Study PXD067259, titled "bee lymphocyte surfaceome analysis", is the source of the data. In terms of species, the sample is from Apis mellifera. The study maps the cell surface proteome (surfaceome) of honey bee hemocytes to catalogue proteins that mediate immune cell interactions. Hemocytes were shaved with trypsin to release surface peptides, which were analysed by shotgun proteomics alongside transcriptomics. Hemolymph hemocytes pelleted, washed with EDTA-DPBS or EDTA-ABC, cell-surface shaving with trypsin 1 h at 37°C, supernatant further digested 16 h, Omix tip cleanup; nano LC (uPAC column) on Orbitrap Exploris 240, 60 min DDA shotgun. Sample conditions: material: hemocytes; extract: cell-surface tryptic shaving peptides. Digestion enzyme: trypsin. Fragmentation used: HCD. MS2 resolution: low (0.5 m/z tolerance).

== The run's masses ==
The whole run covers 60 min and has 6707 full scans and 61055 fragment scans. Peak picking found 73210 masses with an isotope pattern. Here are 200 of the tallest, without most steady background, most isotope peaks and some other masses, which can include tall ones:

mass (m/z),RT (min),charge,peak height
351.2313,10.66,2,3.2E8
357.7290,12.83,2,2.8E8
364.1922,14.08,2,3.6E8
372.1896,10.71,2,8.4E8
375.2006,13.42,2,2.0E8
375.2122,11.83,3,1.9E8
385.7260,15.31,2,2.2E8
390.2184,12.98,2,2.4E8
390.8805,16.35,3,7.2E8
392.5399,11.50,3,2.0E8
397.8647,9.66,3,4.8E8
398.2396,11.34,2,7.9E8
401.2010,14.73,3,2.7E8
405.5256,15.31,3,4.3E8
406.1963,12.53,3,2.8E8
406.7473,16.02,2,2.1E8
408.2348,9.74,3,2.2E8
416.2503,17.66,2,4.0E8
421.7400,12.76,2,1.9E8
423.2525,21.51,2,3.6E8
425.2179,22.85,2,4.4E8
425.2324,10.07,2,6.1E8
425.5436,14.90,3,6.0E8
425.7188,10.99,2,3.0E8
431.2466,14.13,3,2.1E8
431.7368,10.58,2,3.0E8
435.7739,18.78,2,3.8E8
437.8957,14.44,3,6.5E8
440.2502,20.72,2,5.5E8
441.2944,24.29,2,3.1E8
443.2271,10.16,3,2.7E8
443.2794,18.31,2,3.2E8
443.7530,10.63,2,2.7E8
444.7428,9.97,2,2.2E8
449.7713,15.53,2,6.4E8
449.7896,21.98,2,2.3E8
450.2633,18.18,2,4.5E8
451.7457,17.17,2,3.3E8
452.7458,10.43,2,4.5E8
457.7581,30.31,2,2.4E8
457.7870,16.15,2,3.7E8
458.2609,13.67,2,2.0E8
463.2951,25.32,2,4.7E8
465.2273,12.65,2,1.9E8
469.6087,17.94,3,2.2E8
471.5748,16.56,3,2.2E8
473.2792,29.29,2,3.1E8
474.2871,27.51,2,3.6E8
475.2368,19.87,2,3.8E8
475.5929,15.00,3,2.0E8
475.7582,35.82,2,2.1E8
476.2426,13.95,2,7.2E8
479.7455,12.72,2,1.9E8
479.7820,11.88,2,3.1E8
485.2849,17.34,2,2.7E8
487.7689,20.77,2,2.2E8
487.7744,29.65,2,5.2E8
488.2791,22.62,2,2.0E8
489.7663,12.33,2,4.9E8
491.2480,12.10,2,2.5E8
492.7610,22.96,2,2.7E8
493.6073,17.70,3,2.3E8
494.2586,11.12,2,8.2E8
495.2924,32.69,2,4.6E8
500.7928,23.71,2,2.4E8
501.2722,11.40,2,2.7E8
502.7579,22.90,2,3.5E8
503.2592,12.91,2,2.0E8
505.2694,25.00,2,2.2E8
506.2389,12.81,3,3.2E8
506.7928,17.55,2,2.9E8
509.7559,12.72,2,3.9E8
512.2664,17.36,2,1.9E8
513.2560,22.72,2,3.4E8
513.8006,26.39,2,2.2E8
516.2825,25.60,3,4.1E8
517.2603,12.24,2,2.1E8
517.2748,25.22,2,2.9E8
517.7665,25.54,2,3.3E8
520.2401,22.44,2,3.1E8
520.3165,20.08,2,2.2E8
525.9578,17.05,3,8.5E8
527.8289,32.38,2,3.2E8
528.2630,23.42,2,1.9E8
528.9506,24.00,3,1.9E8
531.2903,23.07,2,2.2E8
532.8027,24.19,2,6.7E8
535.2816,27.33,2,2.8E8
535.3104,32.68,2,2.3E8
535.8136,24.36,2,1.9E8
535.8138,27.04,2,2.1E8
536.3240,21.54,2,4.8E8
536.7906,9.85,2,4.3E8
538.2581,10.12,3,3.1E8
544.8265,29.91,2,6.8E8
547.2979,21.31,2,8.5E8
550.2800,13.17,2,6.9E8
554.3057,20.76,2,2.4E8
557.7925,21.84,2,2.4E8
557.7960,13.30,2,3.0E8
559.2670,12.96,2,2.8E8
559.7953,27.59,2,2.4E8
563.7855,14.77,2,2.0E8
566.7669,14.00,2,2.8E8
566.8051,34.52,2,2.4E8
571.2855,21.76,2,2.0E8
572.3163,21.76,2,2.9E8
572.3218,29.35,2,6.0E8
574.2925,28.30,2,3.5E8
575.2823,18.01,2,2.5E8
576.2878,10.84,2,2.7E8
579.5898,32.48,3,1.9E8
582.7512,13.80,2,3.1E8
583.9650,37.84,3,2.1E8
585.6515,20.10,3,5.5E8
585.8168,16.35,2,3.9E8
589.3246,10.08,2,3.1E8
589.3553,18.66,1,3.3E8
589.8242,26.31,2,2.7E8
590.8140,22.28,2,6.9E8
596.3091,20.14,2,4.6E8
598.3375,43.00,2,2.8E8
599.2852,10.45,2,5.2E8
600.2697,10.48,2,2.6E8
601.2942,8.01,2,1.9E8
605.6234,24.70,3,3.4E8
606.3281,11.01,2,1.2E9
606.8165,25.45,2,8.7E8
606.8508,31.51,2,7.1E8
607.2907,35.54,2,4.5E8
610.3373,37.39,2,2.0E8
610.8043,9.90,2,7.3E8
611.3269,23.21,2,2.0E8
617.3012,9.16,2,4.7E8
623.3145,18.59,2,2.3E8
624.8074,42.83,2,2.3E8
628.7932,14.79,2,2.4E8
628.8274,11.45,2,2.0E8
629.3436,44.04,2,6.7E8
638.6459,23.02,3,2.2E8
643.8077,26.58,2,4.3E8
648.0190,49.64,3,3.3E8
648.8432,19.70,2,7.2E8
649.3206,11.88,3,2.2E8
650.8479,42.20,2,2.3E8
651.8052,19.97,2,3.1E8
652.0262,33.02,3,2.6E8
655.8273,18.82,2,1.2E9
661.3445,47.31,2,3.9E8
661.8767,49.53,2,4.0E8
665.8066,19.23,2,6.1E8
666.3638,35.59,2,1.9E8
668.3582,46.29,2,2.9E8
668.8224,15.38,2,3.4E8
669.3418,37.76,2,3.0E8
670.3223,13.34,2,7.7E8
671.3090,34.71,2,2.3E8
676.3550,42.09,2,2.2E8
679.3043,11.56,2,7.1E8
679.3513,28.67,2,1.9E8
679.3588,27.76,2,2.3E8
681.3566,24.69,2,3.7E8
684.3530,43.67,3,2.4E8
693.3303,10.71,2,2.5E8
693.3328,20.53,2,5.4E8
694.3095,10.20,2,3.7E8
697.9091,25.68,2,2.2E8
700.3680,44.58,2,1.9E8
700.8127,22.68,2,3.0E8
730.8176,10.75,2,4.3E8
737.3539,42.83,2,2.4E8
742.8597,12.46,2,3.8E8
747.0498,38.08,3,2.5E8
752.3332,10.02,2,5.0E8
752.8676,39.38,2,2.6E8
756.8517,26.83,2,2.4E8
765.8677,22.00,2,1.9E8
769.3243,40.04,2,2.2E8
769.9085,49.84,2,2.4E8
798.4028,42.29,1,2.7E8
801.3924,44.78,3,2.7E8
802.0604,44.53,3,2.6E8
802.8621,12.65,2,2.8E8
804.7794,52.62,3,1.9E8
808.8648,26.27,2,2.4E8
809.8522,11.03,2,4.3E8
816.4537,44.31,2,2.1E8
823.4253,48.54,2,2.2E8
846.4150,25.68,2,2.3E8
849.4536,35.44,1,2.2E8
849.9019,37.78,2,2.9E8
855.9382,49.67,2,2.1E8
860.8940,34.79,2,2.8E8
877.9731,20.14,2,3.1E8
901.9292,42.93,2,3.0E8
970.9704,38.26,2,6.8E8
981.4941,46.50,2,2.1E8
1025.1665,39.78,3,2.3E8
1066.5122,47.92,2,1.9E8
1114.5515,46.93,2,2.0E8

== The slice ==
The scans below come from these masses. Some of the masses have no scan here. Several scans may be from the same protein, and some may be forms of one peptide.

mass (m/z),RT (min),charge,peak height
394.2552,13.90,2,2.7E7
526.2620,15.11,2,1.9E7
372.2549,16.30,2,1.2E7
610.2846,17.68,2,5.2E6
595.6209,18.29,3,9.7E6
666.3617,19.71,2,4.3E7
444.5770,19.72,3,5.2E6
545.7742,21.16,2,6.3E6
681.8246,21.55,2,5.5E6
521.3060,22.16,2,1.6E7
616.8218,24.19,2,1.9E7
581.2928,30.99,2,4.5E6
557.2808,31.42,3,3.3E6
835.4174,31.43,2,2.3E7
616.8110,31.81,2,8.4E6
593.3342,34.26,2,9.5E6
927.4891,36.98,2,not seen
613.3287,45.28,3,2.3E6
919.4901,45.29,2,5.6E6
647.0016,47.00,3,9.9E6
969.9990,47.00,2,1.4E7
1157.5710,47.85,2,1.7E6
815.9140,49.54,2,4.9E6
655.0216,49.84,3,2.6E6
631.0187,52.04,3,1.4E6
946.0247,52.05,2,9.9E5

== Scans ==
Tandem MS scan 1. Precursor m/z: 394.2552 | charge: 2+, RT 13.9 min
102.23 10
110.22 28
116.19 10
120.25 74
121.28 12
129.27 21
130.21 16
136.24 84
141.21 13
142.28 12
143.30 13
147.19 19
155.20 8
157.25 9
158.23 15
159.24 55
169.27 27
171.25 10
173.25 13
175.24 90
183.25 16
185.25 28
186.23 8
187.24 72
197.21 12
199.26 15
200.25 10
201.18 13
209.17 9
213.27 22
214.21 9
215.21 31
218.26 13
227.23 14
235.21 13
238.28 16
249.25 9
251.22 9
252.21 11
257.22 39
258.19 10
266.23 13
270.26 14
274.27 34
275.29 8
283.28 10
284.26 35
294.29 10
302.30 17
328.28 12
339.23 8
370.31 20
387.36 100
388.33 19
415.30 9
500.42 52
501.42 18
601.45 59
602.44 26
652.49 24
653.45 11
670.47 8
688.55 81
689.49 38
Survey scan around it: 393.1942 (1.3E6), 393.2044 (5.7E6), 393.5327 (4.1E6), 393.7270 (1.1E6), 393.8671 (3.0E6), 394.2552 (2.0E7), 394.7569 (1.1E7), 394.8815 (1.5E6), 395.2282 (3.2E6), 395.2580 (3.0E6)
Explained peaks: 175.24 is y1 +R, 274.27 is y2 +V, 387.36 is y3 +I, 500.42 is y4 +I, 601.45 is y5 +T, 688.55 is y6 +S, 187.24 is b2 +VS, 370.31 is y3-NH3, 670.47 is y6-H2O, 169.27 is b2-H2O, 270.26 is b3-H2O, 159.24 is a2, 388.33 is y3 M+1, 501.42 is y4 M+1, 602.44 is y5 M+1, 689.49 is y6 M+1
Candidate: VSTIIVR, probability 98%

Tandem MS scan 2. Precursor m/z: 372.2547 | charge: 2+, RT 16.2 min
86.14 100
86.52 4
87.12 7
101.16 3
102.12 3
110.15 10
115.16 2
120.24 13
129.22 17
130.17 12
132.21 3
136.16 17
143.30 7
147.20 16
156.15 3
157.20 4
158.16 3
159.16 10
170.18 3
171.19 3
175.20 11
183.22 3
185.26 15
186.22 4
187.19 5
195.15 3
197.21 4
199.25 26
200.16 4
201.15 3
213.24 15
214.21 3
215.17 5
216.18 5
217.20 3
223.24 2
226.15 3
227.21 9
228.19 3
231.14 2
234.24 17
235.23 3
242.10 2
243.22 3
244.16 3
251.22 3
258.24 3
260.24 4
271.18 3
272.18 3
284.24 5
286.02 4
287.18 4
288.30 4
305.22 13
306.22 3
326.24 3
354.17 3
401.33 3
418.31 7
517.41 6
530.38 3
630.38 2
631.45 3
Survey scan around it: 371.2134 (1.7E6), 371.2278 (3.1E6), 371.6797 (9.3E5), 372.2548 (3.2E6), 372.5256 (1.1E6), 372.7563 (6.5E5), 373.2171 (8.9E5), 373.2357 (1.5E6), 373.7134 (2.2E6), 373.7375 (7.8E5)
Explained peaks: 147.20 is y1 +K, 234.24 is y2 +S, 305.22 is y3 +A, 418.31 is y4 +L, 517.41 is y5 +V, 630.38 is y6 +I, 227.21 is b2 +LI, 326.24 is b3 +V, 129.22 is y1-H2O, 216.18 is y2-H2O, 401.33 is y4-NH3, 199.25 is a2
Candidate: LIVLASK, probability 99%

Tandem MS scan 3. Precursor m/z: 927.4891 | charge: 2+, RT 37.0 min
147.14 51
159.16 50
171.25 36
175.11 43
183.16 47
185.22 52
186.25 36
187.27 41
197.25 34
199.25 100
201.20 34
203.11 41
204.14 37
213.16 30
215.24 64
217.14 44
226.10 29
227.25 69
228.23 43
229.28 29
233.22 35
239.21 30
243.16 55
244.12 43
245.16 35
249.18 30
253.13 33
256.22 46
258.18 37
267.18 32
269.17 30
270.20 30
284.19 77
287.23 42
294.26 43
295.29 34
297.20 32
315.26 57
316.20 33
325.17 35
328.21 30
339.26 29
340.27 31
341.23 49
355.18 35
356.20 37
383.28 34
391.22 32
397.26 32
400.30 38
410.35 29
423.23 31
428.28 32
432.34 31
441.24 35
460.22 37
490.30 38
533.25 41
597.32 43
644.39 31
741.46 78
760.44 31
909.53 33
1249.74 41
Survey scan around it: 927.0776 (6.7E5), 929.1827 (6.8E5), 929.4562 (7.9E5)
Explained peaks: 147.14 is y1 +K, 294.26 is y2 +F, 597.32 is y5 +GM(+15.99)V, 227.25 is b2 +IL, 284.19 is b3 +G, 428.28 is b5 +SG, 410.35 is b5-H2O, 199.25 is a2, 256.22 is a3
Candidate: ILGSGISSSEVVQGM(+15.99)VFK, probability 90%

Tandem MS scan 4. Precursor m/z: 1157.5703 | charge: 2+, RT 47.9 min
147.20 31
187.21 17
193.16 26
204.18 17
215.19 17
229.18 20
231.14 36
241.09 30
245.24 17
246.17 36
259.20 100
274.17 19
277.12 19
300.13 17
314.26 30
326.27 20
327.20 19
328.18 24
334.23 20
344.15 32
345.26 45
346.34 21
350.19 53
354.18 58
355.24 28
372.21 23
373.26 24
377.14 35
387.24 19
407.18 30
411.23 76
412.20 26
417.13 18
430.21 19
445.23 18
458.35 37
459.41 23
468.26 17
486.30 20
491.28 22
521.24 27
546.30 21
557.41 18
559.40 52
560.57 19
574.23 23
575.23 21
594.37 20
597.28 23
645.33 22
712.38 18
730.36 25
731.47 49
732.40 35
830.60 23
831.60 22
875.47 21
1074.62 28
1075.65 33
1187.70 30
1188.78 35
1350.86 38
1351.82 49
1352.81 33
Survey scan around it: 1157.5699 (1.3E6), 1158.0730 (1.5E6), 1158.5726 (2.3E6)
Explained peaks: 147.20 is y1 +K, 246.17 is y2 +V, 345.26 is y3 +V, 458.35 is y4 +I, 559.40 is y5 +T, 731.47 is y7 +GD, 830.60 is y8 +V, 1074.62 is y10 +DE, 1187.70 is y11 +I, 594.37 is y11²⁺, 1350.86 is y12 +Y, 259.20 is b2 +EE, 372.21 is b3 +L, 229.18 is y2-NH3, 328.18 is y3-NH3, 241.09 is b2-H2O, 354.18 is b3-H2O, 411.23 is b4-H2O, 574.23 is b5-H2O, 645.33 is b6-H2O, 231.14 is a2, 344.15 is a3, 412.20 is b4-H2O M+1, 560.57 is y5 M+1
Candidate: EELGYADSVYIDEVGDTIVVK, probability 99%

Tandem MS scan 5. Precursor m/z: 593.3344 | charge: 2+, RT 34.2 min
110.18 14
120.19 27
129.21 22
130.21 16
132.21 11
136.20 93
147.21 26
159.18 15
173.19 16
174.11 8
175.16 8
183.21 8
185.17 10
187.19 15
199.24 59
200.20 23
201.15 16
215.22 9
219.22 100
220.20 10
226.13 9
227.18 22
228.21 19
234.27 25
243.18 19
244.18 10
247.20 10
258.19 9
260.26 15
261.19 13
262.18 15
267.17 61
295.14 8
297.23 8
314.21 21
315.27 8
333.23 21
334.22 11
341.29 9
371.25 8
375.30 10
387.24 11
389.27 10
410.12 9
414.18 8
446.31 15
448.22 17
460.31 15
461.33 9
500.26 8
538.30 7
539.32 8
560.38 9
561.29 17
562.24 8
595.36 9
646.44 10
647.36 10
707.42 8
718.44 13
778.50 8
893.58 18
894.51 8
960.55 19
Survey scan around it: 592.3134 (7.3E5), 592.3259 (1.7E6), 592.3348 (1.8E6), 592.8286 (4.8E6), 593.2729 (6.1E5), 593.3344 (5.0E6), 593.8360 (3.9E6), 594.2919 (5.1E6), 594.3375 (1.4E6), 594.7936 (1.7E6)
Explained peaks: 147.21 is y1 +K, 260.26 is y2 +L, 389.27 is y3 +E, 460.31 is y4 +A, 646.44 is y5 +W, 227.18 is b2 +LL, 341.29 is b3 +N, 129.21 is y1-H2O, 243.18 is y2-NH3, 371.25 is y3-H2O, 414.18 is y7-H2O²⁺, 199.24 is a2, 159.18 is immonium W
Candidate: LLNQAWAELK, probability 99%

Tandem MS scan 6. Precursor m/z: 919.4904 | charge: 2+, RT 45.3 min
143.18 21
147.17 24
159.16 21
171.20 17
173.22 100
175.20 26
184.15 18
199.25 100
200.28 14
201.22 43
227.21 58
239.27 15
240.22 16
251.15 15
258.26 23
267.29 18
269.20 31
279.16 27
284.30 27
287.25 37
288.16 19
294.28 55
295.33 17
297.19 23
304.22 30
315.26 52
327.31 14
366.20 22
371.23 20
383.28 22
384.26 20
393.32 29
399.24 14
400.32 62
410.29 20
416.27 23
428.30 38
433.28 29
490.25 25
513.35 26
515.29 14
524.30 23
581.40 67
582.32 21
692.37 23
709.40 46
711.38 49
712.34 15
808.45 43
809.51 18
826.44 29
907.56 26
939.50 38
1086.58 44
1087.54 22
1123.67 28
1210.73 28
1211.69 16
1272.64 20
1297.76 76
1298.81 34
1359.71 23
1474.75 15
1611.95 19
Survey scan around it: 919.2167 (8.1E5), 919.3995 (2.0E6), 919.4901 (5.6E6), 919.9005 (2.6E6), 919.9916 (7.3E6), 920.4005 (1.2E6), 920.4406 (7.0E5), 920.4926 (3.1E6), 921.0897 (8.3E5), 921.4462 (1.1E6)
Against scan 3, the neutral mass is about 16.00 Da lighter. The peaks in common include scan 3's b2, b3, b5, y1 and y2. Shifted by that mass: that scan's y5 to 581.40.
Explained peaks: 147.17 is y1 +K, 294.28 is y2 +F, 393.32 is y3 +V, 524.30 is y4 +M, 581.40 is y5 +G, 709.40 is y6 +Q, 808.45 is y7 +V, 907.56 is y8 +V, 1123.67 is y10 +SE, 1210.73 is y11 +S, 1297.76 is y12 +S, 1611.95 is y16, 227.21 is b2 +IL, 284.30 is b3 +G, 371.23 is b4 +S, 428.30 is b5 +G, 692.37 is y6-NH3, 267.29 is b3-NH3, 410.29 is b5-H2O, 199.25 is a2, 400.32 is a5, 513.35 is a6, 582.32 is y5 M+1, 809.51 is y7 M+1, 1211.69 is y11 M+1, 1298.81 is y12 M+1
Candidate: ILGSGISSSEVVQGMVFK, probability 99%

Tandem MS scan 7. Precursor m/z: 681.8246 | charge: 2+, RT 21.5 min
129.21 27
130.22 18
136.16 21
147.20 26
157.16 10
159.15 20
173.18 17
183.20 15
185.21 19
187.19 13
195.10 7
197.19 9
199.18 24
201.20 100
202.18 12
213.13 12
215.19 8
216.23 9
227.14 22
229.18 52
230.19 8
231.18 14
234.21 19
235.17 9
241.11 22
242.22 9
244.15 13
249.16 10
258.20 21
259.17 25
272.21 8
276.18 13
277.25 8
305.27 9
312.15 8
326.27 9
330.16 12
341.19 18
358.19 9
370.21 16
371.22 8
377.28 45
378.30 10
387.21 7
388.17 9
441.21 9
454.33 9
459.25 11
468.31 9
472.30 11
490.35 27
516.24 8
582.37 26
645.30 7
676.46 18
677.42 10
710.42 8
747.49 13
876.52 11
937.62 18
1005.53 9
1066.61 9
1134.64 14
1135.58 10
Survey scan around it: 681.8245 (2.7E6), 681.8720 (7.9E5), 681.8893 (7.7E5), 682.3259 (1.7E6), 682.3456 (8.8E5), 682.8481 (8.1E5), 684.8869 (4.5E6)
Explained peaks: 147.20 is y1 +K, 276.18 is y2 +E, 377.28 is y3 +T, 490.35 is y4 +I, 676.46 is y5 +W, 747.49 is y6 +A, 876.52 is y7 +E, 1005.53 is y8 +E, 1134.64 is y9 +E, 229.18 is b2 +VE, 358.19 is b3 +E, 129.21 is y1-H2O, 258.20 is y2-H2O, 259.17 is y2-NH3, 472.30 is y4-H2O, 201.20 is a2, 330.16 is a3, 459.25 is a4, 159.15 is immonium W, 378.30 is y3 M+1, 677.42 is y5 M+1, 1135.58 is y9 M+1
Candidate: VEEEEAWITEK, probability 99%

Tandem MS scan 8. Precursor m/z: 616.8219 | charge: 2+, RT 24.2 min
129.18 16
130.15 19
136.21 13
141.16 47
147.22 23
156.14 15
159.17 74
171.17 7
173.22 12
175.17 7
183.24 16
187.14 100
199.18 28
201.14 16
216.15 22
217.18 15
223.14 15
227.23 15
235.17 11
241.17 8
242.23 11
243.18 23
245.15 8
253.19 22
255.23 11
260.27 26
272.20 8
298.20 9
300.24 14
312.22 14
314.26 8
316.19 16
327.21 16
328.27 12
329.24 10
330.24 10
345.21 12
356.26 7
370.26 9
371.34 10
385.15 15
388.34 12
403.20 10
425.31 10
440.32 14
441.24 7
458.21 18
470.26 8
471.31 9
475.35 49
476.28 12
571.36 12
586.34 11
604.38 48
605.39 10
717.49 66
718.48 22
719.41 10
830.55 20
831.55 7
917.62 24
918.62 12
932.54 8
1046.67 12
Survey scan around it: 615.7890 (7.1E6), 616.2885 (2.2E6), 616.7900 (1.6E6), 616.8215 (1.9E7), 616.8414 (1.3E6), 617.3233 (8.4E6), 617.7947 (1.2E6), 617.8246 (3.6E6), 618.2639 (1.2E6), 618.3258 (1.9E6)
Explained peaks: 147.22 is y1 +K, 260.27 is y2 +I, 388.34 is y3 +Q, 475.35 is y4 +S, 604.38 is y5 +E, 717.49 is y6 +L, 830.55 is y7 +L, 917.62 is y8 +S, 1046.67 is y9 +E, 187.14 is b2 +GE, 316.19 is b3 +E, 403.20 is b4 +S, 129.18 is y1-H2O, 130.15 is y1-NH3, 242.23 is y2-H2O, 370.26 is y3-H2O, 371.34 is y3-NH3, 586.34 is y5-H2O, 298.20 is b3-H2O, 385.15 is b4-H2O, 159.17 is a2, 476.28 is y4 M+1, 605.39 is y5 M+1, 718.48 is y6 M+1, 831.55 is y7 M+1, 918.62 is y8 M+1
Candidate: GEESLLESQIK, probability 99%

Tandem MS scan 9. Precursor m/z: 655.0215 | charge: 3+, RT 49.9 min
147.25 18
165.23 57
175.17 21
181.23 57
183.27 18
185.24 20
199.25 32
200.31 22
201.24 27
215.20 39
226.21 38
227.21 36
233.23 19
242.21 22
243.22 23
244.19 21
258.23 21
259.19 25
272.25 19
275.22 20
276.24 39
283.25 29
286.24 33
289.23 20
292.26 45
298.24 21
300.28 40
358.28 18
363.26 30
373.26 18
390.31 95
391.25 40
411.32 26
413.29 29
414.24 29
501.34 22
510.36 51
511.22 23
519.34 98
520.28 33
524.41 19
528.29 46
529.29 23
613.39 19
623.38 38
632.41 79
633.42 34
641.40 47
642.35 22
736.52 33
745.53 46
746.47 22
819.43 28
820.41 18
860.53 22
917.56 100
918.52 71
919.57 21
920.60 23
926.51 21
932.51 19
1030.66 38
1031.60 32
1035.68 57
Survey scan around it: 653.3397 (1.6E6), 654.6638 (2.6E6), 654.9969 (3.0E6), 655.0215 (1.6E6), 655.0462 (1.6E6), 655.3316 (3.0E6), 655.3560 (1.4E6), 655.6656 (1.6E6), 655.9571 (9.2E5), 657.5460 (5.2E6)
Explained peaks: 175.17 is y1 +R, 289.23 is y2 +N, 259.19 is y4²⁺ +LD, 243.22 is b2 +IE, 358.28 is b3 +D, 528.29 is b5 +LG, 413.29 is b8²⁺ +AIL, 613.39 is y5-NH3, 215.20 is a2
Candidate: IEDLGAILEEHLILDNR, probability 35%

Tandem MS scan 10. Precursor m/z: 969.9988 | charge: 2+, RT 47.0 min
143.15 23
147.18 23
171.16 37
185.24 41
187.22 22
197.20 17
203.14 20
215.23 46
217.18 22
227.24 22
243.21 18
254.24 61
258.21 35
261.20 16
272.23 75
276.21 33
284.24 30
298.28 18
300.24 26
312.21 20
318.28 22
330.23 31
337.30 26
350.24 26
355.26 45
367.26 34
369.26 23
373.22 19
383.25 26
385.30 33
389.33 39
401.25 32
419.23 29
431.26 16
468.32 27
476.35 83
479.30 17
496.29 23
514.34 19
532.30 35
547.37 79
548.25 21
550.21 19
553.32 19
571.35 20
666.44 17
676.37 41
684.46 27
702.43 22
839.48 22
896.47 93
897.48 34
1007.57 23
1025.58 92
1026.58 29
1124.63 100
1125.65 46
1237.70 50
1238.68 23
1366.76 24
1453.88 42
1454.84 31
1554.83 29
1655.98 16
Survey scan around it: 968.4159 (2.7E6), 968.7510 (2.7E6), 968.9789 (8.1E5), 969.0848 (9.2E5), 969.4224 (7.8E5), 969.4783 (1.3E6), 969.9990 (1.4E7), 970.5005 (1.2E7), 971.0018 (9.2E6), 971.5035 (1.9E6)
Explained peaks: 147.18 is y1 +K, 276.21 is y2 +E, 389.33 is y3 +L, 476.35 is y4 +S, 547.37 is y5 +A, 676.37 is y6 +E, 839.48 is y7 +Y, 896.47 is y8 +G, 1025.58 is y9 +E, 1124.63 is y10 +V, 1237.70 is y11 +I, 1366.76 is y12 +E, 1453.88 is y13 +S, 1554.83 is y14 +T, 1655.98 is y15 +T, 171.16 is b2 +LG, 284.24 is b3 +I, 385.30 is b4 +T, 702.43 is b7 +TSE, 258.21 is y2-H2O, 1007.57 is y9-H2O, 367.26 is b4-H2O, 468.32 is b5-H2O, 684.46 is b7-H2O, 143.15 is a2, 548.25 is y5 M+1, 897.48 is y8 M+1, 1026.58 is y9 M+1, 1125.65 is y10 M+1, 1238.68 is y11 M+1, 1454.84 is y13 M+1
Candidate: LGITTSEIVEGYEASLEK, probability 99%

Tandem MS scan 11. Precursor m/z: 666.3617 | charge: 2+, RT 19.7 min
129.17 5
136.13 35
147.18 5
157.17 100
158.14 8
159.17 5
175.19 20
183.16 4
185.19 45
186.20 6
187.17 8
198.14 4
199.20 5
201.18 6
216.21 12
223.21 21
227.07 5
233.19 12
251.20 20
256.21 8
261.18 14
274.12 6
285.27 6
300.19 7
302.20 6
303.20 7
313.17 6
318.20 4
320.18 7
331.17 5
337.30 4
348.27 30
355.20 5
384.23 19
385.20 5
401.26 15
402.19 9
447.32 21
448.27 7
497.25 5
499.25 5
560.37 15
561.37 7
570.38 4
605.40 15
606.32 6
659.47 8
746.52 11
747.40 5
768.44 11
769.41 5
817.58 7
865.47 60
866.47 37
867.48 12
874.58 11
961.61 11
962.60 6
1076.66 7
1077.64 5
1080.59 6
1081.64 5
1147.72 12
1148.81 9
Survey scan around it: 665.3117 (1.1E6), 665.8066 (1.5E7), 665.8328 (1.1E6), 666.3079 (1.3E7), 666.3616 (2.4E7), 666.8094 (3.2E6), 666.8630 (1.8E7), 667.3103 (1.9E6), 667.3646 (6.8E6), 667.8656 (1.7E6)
Explained peaks: 147.18 is y1 +K, 261.18 is y3 +GG, 348.27 is y4 +S, 447.32 is y5 +V, 560.37 is y6 +I, 659.47 is y7 +V, 746.52 is y8 +S, 817.58 is y9 +A, 874.58 is y10 +G, 961.61 is y11 +S, 1076.66 is y12 +D, 1147.72 is y13 +A, 185.19 is b2 +AI, 256.21 is b3 +A, 129.17 is y1-H2O, 187.17 is y2-NH3, 331.17 is y4-NH3, 497.25 is b6-H2O, 157.17 is a2, 448.27 is y5 M+1, 561.37 is y6 M+1, 747.40 is y8 M+1, 962.60 is y11 M+1, 1077.64 is y12 M+1, 1148.81 is y13 M+1
Candidate: AIADSGASVIVSGGK, probability 99%

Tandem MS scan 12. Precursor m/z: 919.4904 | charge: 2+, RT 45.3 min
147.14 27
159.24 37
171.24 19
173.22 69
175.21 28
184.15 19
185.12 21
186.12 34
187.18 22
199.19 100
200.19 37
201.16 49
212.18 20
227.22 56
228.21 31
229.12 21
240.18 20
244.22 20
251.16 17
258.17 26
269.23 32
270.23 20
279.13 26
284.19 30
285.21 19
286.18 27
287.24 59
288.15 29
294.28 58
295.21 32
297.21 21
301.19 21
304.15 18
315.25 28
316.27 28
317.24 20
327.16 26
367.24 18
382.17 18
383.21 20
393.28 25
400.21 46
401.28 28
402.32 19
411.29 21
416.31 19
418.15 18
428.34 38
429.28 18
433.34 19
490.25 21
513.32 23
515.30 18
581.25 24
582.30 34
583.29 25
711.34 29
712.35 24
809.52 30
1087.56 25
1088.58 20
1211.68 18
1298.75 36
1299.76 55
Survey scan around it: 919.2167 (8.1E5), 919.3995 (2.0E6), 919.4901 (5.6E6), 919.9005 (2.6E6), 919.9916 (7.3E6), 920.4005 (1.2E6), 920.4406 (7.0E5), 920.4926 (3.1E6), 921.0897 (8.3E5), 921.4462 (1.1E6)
Same precursor as scan 6 and at about the same time. Recurring here: scan 6's b2, b3, b5, y1, y2, y3 and y5.
Explained peaks: 147.14 is y1 +K, 294.28 is y2 +F, 393.28 is y3 +V, 581.25 is y5 +GM, 227.22 is b2 +IL, 284.19 is b3 +G, 428.34 is b5 +SG, 199.19 is a2, 400.21 is a5, 513.32 is a6
Candidate: ILGSGISSSEVVQGMVFK, probability 90%

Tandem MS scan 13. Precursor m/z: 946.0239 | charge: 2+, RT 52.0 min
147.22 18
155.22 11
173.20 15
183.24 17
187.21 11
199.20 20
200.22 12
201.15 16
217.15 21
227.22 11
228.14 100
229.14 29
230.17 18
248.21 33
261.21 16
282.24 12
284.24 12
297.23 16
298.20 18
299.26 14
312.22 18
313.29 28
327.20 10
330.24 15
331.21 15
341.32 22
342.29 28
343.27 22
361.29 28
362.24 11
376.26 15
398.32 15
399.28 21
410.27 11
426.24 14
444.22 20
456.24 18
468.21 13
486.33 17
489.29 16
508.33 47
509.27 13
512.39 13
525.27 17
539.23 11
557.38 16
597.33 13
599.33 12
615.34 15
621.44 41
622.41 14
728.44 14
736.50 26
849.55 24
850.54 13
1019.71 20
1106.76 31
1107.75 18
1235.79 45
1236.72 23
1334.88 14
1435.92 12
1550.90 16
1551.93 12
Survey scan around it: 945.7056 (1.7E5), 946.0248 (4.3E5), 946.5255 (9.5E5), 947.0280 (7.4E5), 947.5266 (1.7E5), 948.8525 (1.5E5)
Explained peaks: 147.22 is y1 +K, 248.21 is y2 +T, 361.29 is y3 +L, 508.33 is y4 +F, 621.44 is y5 +L, 736.50 is y6 +D, 849.55 is y7 +L, 1019.71 is y9 +GI, 1106.76 is y10 +S, 1235.79 is y11 +E, 1334.88 is y12 +V, 1435.92 is y13 +T, 1550.90 is y14 +D, 228.14 is b3 +GGL, 341.32 is b4 +I, 456.24 is b5 +D, 557.38 is b6 +T, 539.23 is b6-H2O, 313.29 is a4, 509.27 is y4 M+1, 622.41 is y5 M+1, 850.54 is y7 M+1, 1107.75 is y10 M+1, 1236.72 is y11 M+1, 1551.93 is y14 M+1
Candidate: GGLIDTVESGILDLFLTK, probability 99%

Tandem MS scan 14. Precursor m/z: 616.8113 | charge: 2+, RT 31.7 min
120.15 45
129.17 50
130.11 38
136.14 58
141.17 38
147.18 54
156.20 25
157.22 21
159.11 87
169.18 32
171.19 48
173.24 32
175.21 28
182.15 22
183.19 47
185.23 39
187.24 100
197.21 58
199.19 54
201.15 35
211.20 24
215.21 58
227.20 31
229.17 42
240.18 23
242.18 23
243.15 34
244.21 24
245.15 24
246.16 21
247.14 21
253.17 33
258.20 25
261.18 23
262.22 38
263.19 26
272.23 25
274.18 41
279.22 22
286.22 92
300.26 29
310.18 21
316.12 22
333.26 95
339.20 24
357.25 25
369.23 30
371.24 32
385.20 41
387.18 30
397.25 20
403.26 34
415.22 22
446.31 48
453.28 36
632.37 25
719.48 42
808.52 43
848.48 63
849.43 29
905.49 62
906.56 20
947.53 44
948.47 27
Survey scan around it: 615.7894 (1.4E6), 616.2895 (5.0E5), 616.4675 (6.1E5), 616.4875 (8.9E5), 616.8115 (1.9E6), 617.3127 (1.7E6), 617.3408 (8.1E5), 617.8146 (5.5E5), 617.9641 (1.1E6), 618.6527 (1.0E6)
Explained peaks: 147.18 is y1 +K, 262.22 is y2 +D, 333.26 is y3 +A, 446.31 is y4 +I, 632.37 is y5 +W, 719.48 is y6 +S, 848.48 is y7 +E, 947.53 is y8 +V, 187.24 is b2 +AD, 286.22 is b3 +V, 385.20 is b4 +V, 129.17 is y1-H2O, 258.20 is a3, 357.25 is a4, 849.43 is y7 M+1, 948.47 is y8 M+1
Candidate: ADVVESWIADK, probability 99%

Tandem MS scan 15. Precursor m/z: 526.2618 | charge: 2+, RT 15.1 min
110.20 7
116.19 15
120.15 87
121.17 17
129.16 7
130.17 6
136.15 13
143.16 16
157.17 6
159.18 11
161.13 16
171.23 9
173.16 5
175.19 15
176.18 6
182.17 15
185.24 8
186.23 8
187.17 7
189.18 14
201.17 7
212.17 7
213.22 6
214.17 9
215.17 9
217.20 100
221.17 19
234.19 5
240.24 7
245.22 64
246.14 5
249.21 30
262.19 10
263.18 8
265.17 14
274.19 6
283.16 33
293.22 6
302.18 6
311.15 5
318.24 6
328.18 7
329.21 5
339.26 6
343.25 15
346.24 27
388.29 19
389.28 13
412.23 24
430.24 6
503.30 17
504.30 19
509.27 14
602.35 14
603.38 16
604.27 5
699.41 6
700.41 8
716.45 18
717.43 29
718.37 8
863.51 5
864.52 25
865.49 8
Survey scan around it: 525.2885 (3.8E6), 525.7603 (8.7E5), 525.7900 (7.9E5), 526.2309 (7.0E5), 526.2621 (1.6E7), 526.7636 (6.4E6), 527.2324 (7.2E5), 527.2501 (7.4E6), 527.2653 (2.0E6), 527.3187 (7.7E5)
Explained peaks: 175.19 is y1 +R, 274.19 is y2 +V, 388.29 is y3 +N, 503.30 is y4 +D, 602.35 is y5 +V, 716.45 is y6 +N, 863.51 is y7 +F, 189.18 is b2 +ST, 157.17 is y1-H2O, 699.41 is y6-NH3, 318.24 is b3-H2O, 161.13 is a2, 120.15 is immonium F
Candidate: STFNVDNVR, probability 99%

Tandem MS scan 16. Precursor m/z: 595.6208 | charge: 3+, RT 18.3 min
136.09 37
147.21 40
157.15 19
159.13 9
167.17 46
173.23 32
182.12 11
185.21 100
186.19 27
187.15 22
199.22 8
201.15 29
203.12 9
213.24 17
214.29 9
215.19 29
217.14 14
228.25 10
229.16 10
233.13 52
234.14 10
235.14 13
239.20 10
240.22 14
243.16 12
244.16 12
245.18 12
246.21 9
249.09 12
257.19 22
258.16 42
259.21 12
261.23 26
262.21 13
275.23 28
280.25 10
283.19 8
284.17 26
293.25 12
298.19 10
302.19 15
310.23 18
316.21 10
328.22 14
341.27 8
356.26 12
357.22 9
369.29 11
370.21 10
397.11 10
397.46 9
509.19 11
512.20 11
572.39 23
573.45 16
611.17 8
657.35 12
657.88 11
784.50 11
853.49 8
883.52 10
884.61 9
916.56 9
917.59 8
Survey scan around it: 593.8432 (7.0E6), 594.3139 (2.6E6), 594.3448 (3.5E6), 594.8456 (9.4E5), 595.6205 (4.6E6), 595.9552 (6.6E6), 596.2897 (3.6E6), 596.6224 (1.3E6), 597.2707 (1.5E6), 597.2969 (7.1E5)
Explained peaks: 147.21 is y1 +K, 275.23 is y2 +Q, 572.39 is y5 +PSI, 916.56 is y8 +DQT, 261.23 is b2 +EM, 257.19 is y2-H2O, 258.16 is y2-NH3, 784.50 is y7-NH3, 243.16 is b2-H2O, 356.26 is b3-H2O, 233.13 is a2
Candidate: EMLVDSGHDQTPSIQK, probability 90%

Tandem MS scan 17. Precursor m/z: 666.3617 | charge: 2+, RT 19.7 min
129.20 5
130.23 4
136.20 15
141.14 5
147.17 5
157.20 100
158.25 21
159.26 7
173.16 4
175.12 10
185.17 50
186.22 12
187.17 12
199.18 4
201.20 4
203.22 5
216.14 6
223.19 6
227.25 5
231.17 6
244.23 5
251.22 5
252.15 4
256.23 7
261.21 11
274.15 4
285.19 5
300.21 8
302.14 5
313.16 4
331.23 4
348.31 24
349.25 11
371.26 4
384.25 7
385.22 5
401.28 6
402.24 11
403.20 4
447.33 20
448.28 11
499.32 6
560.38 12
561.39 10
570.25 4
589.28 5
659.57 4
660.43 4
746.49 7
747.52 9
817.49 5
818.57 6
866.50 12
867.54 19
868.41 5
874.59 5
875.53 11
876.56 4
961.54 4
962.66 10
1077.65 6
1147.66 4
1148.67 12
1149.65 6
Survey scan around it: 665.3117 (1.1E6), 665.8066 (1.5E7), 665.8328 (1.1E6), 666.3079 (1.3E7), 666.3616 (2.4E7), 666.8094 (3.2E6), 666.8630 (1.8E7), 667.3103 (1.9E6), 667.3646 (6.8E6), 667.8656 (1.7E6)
Same precursor as scan 11 and at about the same time. Recurring here: scan 11's y5, y6, y7, y8, y9, y10, y11 and y13.
Explained peaks: 147.17 is y1 +K, 261.21 is y3 +GG, 348.31 is y4 +S, 447.33 is y5 +V, 560.38 is y6 +I, 659.57 is y7 +V, 746.49 is y8 +S, 817.49 is y9 +A, 874.59 is y10 +G, 961.54 is y11 +S, 1147.66 is y13 +AD, 185.17 is b2 +AI, 256.23 is b3 +A, 371.26 is b4 +D, 129.20 is y1-H2O, 244.23 is y3-NH3, 331.23 is y4-NH3, 867.54 is b10-H2O, 157.20 is a2, 868.41 is b10-H2O M+1
Candidate: AIADSGASVIVSGGK, probability 99%

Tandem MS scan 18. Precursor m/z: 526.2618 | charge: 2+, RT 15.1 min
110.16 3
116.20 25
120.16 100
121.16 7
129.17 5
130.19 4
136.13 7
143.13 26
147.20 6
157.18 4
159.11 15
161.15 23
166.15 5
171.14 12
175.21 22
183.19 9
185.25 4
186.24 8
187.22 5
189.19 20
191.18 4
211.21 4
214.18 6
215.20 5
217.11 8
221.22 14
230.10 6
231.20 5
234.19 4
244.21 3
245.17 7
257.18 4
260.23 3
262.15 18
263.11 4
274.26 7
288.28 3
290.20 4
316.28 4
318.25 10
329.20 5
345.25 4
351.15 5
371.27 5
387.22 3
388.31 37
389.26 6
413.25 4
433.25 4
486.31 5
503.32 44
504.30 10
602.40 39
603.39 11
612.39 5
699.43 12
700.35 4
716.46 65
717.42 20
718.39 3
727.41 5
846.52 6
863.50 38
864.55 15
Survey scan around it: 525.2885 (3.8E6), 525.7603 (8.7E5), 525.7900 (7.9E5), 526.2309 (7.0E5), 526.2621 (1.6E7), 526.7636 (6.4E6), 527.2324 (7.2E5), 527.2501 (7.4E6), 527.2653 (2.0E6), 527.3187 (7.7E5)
Same precursor as scan 15 and at about the same time. Recurring here: that scan's b2, y1, y2, y3, y4, y5, y6 and y7.
Explained peaks: 175.21 is y1 +R, 274.26 is y2 +V, 388.31 is y3 +N, 503.32 is y4 +D, 602.40 is y5 +V, 716.46 is y6 +N, 863.50 is y7 +F, 189.19 is b2 +ST, 157.18 is y1-H2O, 257.18 is y2-NH3, 371.27 is y3-NH3, 486.31 is y4-NH3, 699.43 is y6-NH3, 846.52 is y7-NH3, 171.14 is b2-H2O, 318.25 is b3-H2O, 433.25 is b4-NH3, 161.15 is a2, 120.16 is immonium F, 389.26 is y3 M+1, 504.30 is y4 M+1, 603.39 is y5 M+1, 700.35 is y6-NH3 M+1, 717.42 is y6 M+1, 864.55 is y7 M+1
Candidate: STFNVDNVR, probability 99%

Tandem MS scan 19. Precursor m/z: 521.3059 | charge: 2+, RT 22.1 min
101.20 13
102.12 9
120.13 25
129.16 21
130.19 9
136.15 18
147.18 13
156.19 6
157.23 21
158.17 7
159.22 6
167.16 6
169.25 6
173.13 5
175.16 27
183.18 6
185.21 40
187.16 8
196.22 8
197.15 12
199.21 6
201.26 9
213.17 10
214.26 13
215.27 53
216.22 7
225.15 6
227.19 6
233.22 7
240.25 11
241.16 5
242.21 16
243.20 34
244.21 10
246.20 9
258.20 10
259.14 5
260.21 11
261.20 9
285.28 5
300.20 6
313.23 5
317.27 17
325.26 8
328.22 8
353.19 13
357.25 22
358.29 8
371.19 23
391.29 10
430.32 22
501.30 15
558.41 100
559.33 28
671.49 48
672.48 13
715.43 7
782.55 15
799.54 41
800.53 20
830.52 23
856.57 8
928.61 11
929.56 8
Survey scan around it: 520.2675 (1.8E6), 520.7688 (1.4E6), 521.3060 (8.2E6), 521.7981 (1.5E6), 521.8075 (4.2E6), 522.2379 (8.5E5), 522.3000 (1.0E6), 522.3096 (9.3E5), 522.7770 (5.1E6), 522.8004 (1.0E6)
Explained peaks: 175.16 is y1 +R, 246.20 is y2 +A, 317.27 is y3 +A, 430.32 is y4 +L, 501.30 is y5 +A, 558.41 is y6 +G, 671.49 is y7 +L, 799.54 is y8 +Q, 928.61 is y9 +E, 243.20 is b2 +LE, 371.19 is b3 +Q, 157.23 is y1-H2O, 300.20 is y3-NH3, 782.55 is y8-NH3, 225.15 is b2-H2O, 353.19 is b3-H2O, 215.27 is a2, 559.33 is y6 M+1, 672.48 is y7 M+1, 800.53 is y8 M+1, 929.56 is y9 M+1
Candidate: LEQLGALAAR, probability 99%

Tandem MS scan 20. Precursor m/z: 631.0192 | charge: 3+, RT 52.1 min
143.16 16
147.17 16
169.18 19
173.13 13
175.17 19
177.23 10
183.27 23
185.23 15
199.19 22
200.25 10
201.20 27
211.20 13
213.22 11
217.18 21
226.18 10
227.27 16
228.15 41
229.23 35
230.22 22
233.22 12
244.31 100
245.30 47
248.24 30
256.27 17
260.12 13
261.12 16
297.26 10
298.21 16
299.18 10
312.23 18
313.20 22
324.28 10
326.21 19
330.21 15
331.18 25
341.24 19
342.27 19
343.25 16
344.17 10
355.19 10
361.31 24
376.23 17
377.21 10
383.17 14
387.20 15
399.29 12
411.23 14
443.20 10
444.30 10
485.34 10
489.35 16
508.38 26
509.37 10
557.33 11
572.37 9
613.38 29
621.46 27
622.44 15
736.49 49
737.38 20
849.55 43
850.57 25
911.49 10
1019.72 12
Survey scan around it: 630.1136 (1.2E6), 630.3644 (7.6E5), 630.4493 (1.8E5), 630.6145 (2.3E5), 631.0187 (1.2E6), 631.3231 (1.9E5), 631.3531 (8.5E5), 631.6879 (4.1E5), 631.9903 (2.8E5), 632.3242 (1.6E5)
Same neutral mass as scan 13, in a different charge state and at about the same time. Shared peaks include that scan's y1, y2, y3, y4, y5, y6, y7 and y9.
Explained peaks: 147.17 is y1 +K, 248.24 is y2 +T, 361.31 is y3 +L, 508.38 is y4 +F, 621.46 is y5 +L, 736.49 is y6 +D, 849.55 is y7 +L, 1019.72 is y9 +GI, 228.15 is b3 +GGL, 341.24 is b4 +I, 557.33 is b6 +DT, 911.49 is b10-H2O, 509.37 is y4 M+1, 737.38 is y6 M+1, 850.57 is y7 M+1
Candidate: GGLIDTVESGILDLFLTK, probability 99%

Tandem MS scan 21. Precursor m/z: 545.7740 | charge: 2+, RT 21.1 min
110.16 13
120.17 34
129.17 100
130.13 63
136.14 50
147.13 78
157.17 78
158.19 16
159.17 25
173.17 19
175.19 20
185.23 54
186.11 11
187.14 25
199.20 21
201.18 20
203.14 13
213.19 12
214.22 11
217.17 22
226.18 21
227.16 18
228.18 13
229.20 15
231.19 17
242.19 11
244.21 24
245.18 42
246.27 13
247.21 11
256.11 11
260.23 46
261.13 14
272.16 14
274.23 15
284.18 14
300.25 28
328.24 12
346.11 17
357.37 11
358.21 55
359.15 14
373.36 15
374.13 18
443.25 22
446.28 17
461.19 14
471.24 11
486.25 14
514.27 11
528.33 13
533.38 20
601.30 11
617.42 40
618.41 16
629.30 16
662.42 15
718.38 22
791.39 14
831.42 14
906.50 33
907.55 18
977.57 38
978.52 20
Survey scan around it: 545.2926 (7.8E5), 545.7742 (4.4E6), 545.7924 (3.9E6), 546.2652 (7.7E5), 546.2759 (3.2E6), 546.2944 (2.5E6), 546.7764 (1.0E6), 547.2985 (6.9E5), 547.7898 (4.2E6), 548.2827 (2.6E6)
Explained peaks: 147.13 is y1 +K, 260.23 is y2 +I, 446.28 is y3 +W, 533.38 is y4 +S, 662.42 is y5 +E, 791.39 is y6 +E, 906.50 is y7 +D, 977.57 is y8 +A, 185.23 is b2 +IA, 300.25 is b3 +D, 831.42 is b7, 129.17 is y1-H2O, 157.17 is a2, 272.16 is a3, 159.17 is immonium W, 907.55 is y7 M+1, 978.52 is y8 M+1
Candidate: IADEESWIK, probability 99%

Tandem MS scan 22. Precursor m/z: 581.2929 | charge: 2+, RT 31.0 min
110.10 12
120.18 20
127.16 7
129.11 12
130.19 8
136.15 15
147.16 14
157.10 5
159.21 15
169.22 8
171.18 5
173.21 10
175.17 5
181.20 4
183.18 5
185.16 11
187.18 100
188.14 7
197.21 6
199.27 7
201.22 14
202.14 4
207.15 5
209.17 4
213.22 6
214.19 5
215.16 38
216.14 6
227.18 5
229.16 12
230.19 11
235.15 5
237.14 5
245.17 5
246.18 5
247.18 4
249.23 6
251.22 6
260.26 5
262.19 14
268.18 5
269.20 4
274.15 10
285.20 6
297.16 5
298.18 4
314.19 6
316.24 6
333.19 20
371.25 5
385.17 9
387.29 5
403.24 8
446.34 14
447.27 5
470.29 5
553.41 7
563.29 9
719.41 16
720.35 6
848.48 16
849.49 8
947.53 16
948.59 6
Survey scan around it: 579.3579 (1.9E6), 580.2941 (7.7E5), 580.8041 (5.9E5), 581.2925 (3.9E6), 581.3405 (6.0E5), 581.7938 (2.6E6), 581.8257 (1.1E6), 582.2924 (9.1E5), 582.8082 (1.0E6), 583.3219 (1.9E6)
Against scan 14, the neutral mass is about 71.04 Da lighter. Recurring here: scan 14's y1, y2, y3, y4, y6, y7 and y8. Shifted by that mass: that scan's b3 to 215.16 (b2 here), b4 to 314.19 (b3 here).
Explained peaks: 147.16 is y1 +K, 262.19 is y2 +D, 333.19 is y3 +A, 446.34 is y4 +I, 719.41 is y6 +SW, 848.48 is y7 +E, 947.53 is y8 +V, 215.16 is b2 +DV, 314.19 is b3 +V, 129.11 is y1-H2O, 245.17 is y2-NH3, 316.24 is y3-NH3, 197.21 is b2-H2O, 187.18 is a2, 159.21 is immonium W, 447.27 is y4 M+1, 720.35 is y6 M+1, 849.49 is y7 M+1, 948.59 is y8 M+1
Candidate: DVVESWIADK, probability 99%

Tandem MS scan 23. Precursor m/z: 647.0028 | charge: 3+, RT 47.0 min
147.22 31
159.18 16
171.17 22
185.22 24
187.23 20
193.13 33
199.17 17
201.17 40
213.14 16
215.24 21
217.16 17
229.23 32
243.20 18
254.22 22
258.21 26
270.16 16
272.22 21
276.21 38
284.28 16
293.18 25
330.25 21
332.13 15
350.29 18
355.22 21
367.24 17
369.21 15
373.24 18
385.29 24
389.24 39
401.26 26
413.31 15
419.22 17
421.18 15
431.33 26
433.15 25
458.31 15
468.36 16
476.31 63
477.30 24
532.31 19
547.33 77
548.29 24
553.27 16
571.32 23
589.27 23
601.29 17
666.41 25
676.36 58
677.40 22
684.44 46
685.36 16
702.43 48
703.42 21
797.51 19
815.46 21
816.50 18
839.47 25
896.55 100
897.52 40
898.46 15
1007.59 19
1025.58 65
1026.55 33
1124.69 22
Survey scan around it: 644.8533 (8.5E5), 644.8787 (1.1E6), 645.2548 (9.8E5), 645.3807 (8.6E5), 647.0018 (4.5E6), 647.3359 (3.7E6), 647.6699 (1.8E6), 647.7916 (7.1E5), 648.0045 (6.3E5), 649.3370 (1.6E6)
The same neutral mass as scan 10, in a different charge state and at about the same time. The peaks in common include scan 10's y3, y4, y5, y6, y7, y8, y9 and y10.
Explained peaks: 147.22 is y1 +K, 276.21 is y2 +E, 389.24 is y3 +L, 476.31 is y4 +S, 547.33 is y5 +A, 676.36 is y6 +E, 839.47 is y7 +Y, 896.55 is y8 +G, 1025.58 is y9 +E, 1124.69 is y10 +V, 171.17 is b2 +LG, 284.28 is b3 +I, 385.29 is b4 +T, 193.13 is b4²⁺, 702.43 is b7 +TSE, 815.46 is b8 +I, 258.21 is y2-H2O, 367.24 is b4-H2O, 468.36 is b5-H2O, 797.51 is b8-H2O, 477.30 is y4 M+1, 548.29 is y5 M+1, 677.40 is y6 M+1, 703.42 is b7 M+1, 897.52 is y8 M+1, 1026.55 is y9 M+1
Candidate: LGITTSEIVEGYEASLEK, probability 99%

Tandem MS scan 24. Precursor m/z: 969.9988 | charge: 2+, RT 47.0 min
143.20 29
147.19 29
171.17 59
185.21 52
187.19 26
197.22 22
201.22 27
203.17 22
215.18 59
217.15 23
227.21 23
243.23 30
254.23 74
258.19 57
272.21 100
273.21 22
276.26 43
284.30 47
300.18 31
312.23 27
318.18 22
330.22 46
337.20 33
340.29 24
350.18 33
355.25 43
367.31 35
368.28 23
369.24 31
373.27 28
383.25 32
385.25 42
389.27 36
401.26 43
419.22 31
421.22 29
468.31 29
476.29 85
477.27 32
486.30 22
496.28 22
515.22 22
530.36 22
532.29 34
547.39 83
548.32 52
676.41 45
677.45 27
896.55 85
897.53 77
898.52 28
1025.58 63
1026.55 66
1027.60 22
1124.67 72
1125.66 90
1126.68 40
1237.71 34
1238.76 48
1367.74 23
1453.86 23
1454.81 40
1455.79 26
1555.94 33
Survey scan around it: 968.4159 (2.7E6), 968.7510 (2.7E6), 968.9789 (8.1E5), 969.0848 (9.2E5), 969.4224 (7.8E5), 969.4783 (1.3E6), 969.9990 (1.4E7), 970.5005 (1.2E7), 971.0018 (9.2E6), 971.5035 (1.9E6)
The same precursor as scan 10 and at about the same time. Recurring here: scan 10's y4, y5, y6, y8, y9, y10, y11 and y13.
Explained peaks: 147.19 is y1 +K, 276.26 is y2 +E, 389.27 is y3 +L, 476.29 is y4 +S, 547.39 is y5 +A, 676.41 is y6 +E, 896.55 is y8 +GY, 1025.58 is y9 +E, 1124.67 is y10 +V, 1237.71 is y11 +I, 1453.86 is y13 +SE, 171.17 is b2 +LG, 284.30 is b3 +I, 385.25 is b4 +T, 486.30 is b5 +T, 530.36 is y5-NH3, 367.31 is b4-H2O, 468.31 is b5-H2O, 143.20 is a2, 477.27 is y4 M+1
Candidate: LGITTSEIVEGYEASLEK, probability 99%

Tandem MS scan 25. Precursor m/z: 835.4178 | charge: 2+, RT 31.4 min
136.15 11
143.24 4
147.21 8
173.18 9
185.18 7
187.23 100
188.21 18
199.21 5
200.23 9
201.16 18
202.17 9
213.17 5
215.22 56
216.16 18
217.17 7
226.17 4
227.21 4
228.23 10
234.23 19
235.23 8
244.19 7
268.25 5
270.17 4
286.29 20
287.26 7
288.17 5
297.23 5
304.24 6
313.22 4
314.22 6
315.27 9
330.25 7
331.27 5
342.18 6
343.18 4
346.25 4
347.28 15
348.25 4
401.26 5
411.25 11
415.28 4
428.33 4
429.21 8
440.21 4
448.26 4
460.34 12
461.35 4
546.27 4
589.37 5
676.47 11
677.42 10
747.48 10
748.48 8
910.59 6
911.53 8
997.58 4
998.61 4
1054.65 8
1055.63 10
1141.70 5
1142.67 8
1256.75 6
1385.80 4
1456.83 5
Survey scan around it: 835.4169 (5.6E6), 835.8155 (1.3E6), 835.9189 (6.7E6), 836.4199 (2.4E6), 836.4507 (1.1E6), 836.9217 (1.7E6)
Explained peaks: 147.21 is y1 +K, 234.23 is y2 +S, 347.28 is y3 +L, 460.34 is y4 +L, 589.37 is y5 +E, 676.47 is y6 +S, 747.48 is y7 +A, 910.59 is y8 +Y, 997.58 is y9 +S, 1054.65 is y10 +G, 1141.70 is y11 +S, 215.22 is b2 +TL, 286.29 is b3 +A, 415.28 is b4 +E, 330.25 is y3-NH3, 268.25 is b3-H2O, 187.23 is a2, 136.15 is immonium Y, 461.35 is y4 M+1
Candidate: TLAENSGSYASELLSK, probability 99%

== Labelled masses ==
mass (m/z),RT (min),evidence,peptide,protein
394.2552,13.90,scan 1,VSTIIVR,T-complex protein 1 subunit theta (A0A7M7RAP2)
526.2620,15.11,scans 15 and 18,STFNVDNVR,T-complex protein 1 subunit theta (A0A7M7RAP2)
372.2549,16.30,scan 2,LIVLASK,T-complex protein 1 subunit theta (A0A7M7RAP2)
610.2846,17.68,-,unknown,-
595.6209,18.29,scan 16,EMLVDSGHDQTPSIQK,Spectrin alpha chain isoform X1 (A0A7M7IGA1)
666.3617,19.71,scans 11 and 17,AIADSGASVIVSGGK,T-complex protein 1 subunit theta (A0A7M7RAP2)
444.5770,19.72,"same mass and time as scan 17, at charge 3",AIADSGASVIVSGGK,T-complex protein 1 subunit theta (A0A7M7RAP2)
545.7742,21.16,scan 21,IADEESWIK,Spectrin alpha chain isoform X1 (A0A7M7IGA1)
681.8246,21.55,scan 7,VEEEEAWITEK,Spectrin alpha chain isoform X1 (A0A7M7IGA1)
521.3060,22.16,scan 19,LEQLGALAAR,Spectrin alpha chain isoform X1 (A0A7M7IGA1)
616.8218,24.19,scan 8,GEESLLESQIK,T-complex protein 1 subunit theta (A0A7M7RAP2)
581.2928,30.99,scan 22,DVVESWIADK,Spectrin alpha chain isoform X1 (A0A7M7IGA1)
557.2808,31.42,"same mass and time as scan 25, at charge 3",TLAENSGSYASELLSK,T-complex protein 1 subunit theta (A0A7M7RAP2)
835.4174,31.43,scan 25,TLAENSGSYASELLSK,T-complex protein 1 subunit theta (A0A7M7RAP2)
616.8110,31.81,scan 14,ADVVESWIADK,Spectrin alpha chain isoform X1 (A0A7M7IGA1)
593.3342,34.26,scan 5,LLNQAWAELK,Spectrin alpha chain isoform X1 (A0A7M7IGA1)
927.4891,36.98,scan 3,ILGSGISSSEVVQGM(+15.99)VFK,T-complex protein 1 subunit theta (A0A7M7RAP2)
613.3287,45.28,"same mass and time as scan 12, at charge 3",ILGSGISSSEVVQGMVFK,T-complex protein 1 subunit theta (A0A7M7RAP2)
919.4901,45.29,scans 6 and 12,ILGSGISSSEVVQGMVFK,T-complex protein 1 subunit theta (A0A7M7RAP2)
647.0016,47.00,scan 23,LGITTSEIVEGYEASLEK,T-complex protein 1 subunit theta (A0A7M7RAP2)
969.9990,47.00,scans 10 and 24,LGITTSEIVEGYEASLEK,T-complex protein 1 subunit theta (A0A7M7RAP2)
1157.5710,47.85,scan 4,EELGYADSVYIDEVGDTIVVK,T-complex protein 1 subunit theta (A0A7M7RAP2)
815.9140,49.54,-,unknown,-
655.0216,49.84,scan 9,IEDLGAILEEHLILDNR (only a guess),"Spectrin alpha chain isoform X1 (A0A7M7IGA1), if the peptide is right"
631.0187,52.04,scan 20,GGLIDTVESGILDLFLTK,T-complex protein 1 subunit theta (A0A7M7RAP2)
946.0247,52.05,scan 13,GGLIDTVESGILDLFLTK,T-complex protein 1 subunit theta (A0A7M7RAP2)

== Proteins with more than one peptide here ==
- Scans 1, 2, 3, 4, 6, 8, 10, 11, 12, 13, 15, 17, 18, 20, 23, 24 and 25: 10 peptides of T-complex protein 1 subunit theta (551436, A0A7M7RAP2). These scans cover residues 85-91, 121-138, 195-203, 207-224, 271-296, 342-362, 372-378, 451-466 and 486-503 of its 544 residues.
- Scans 5, 7, 14, 16, 19, 21 and 22: 7 peptides of Spectrin alpha chain isoform X1 (551291, A0A7M7IGA1). These scans cover residues 1739-1747, 1813-1822, 1845-1855, 1924-1933, 1951-1961 and 2007-2022 of its 2433 residues. Scan 9 may belong here too.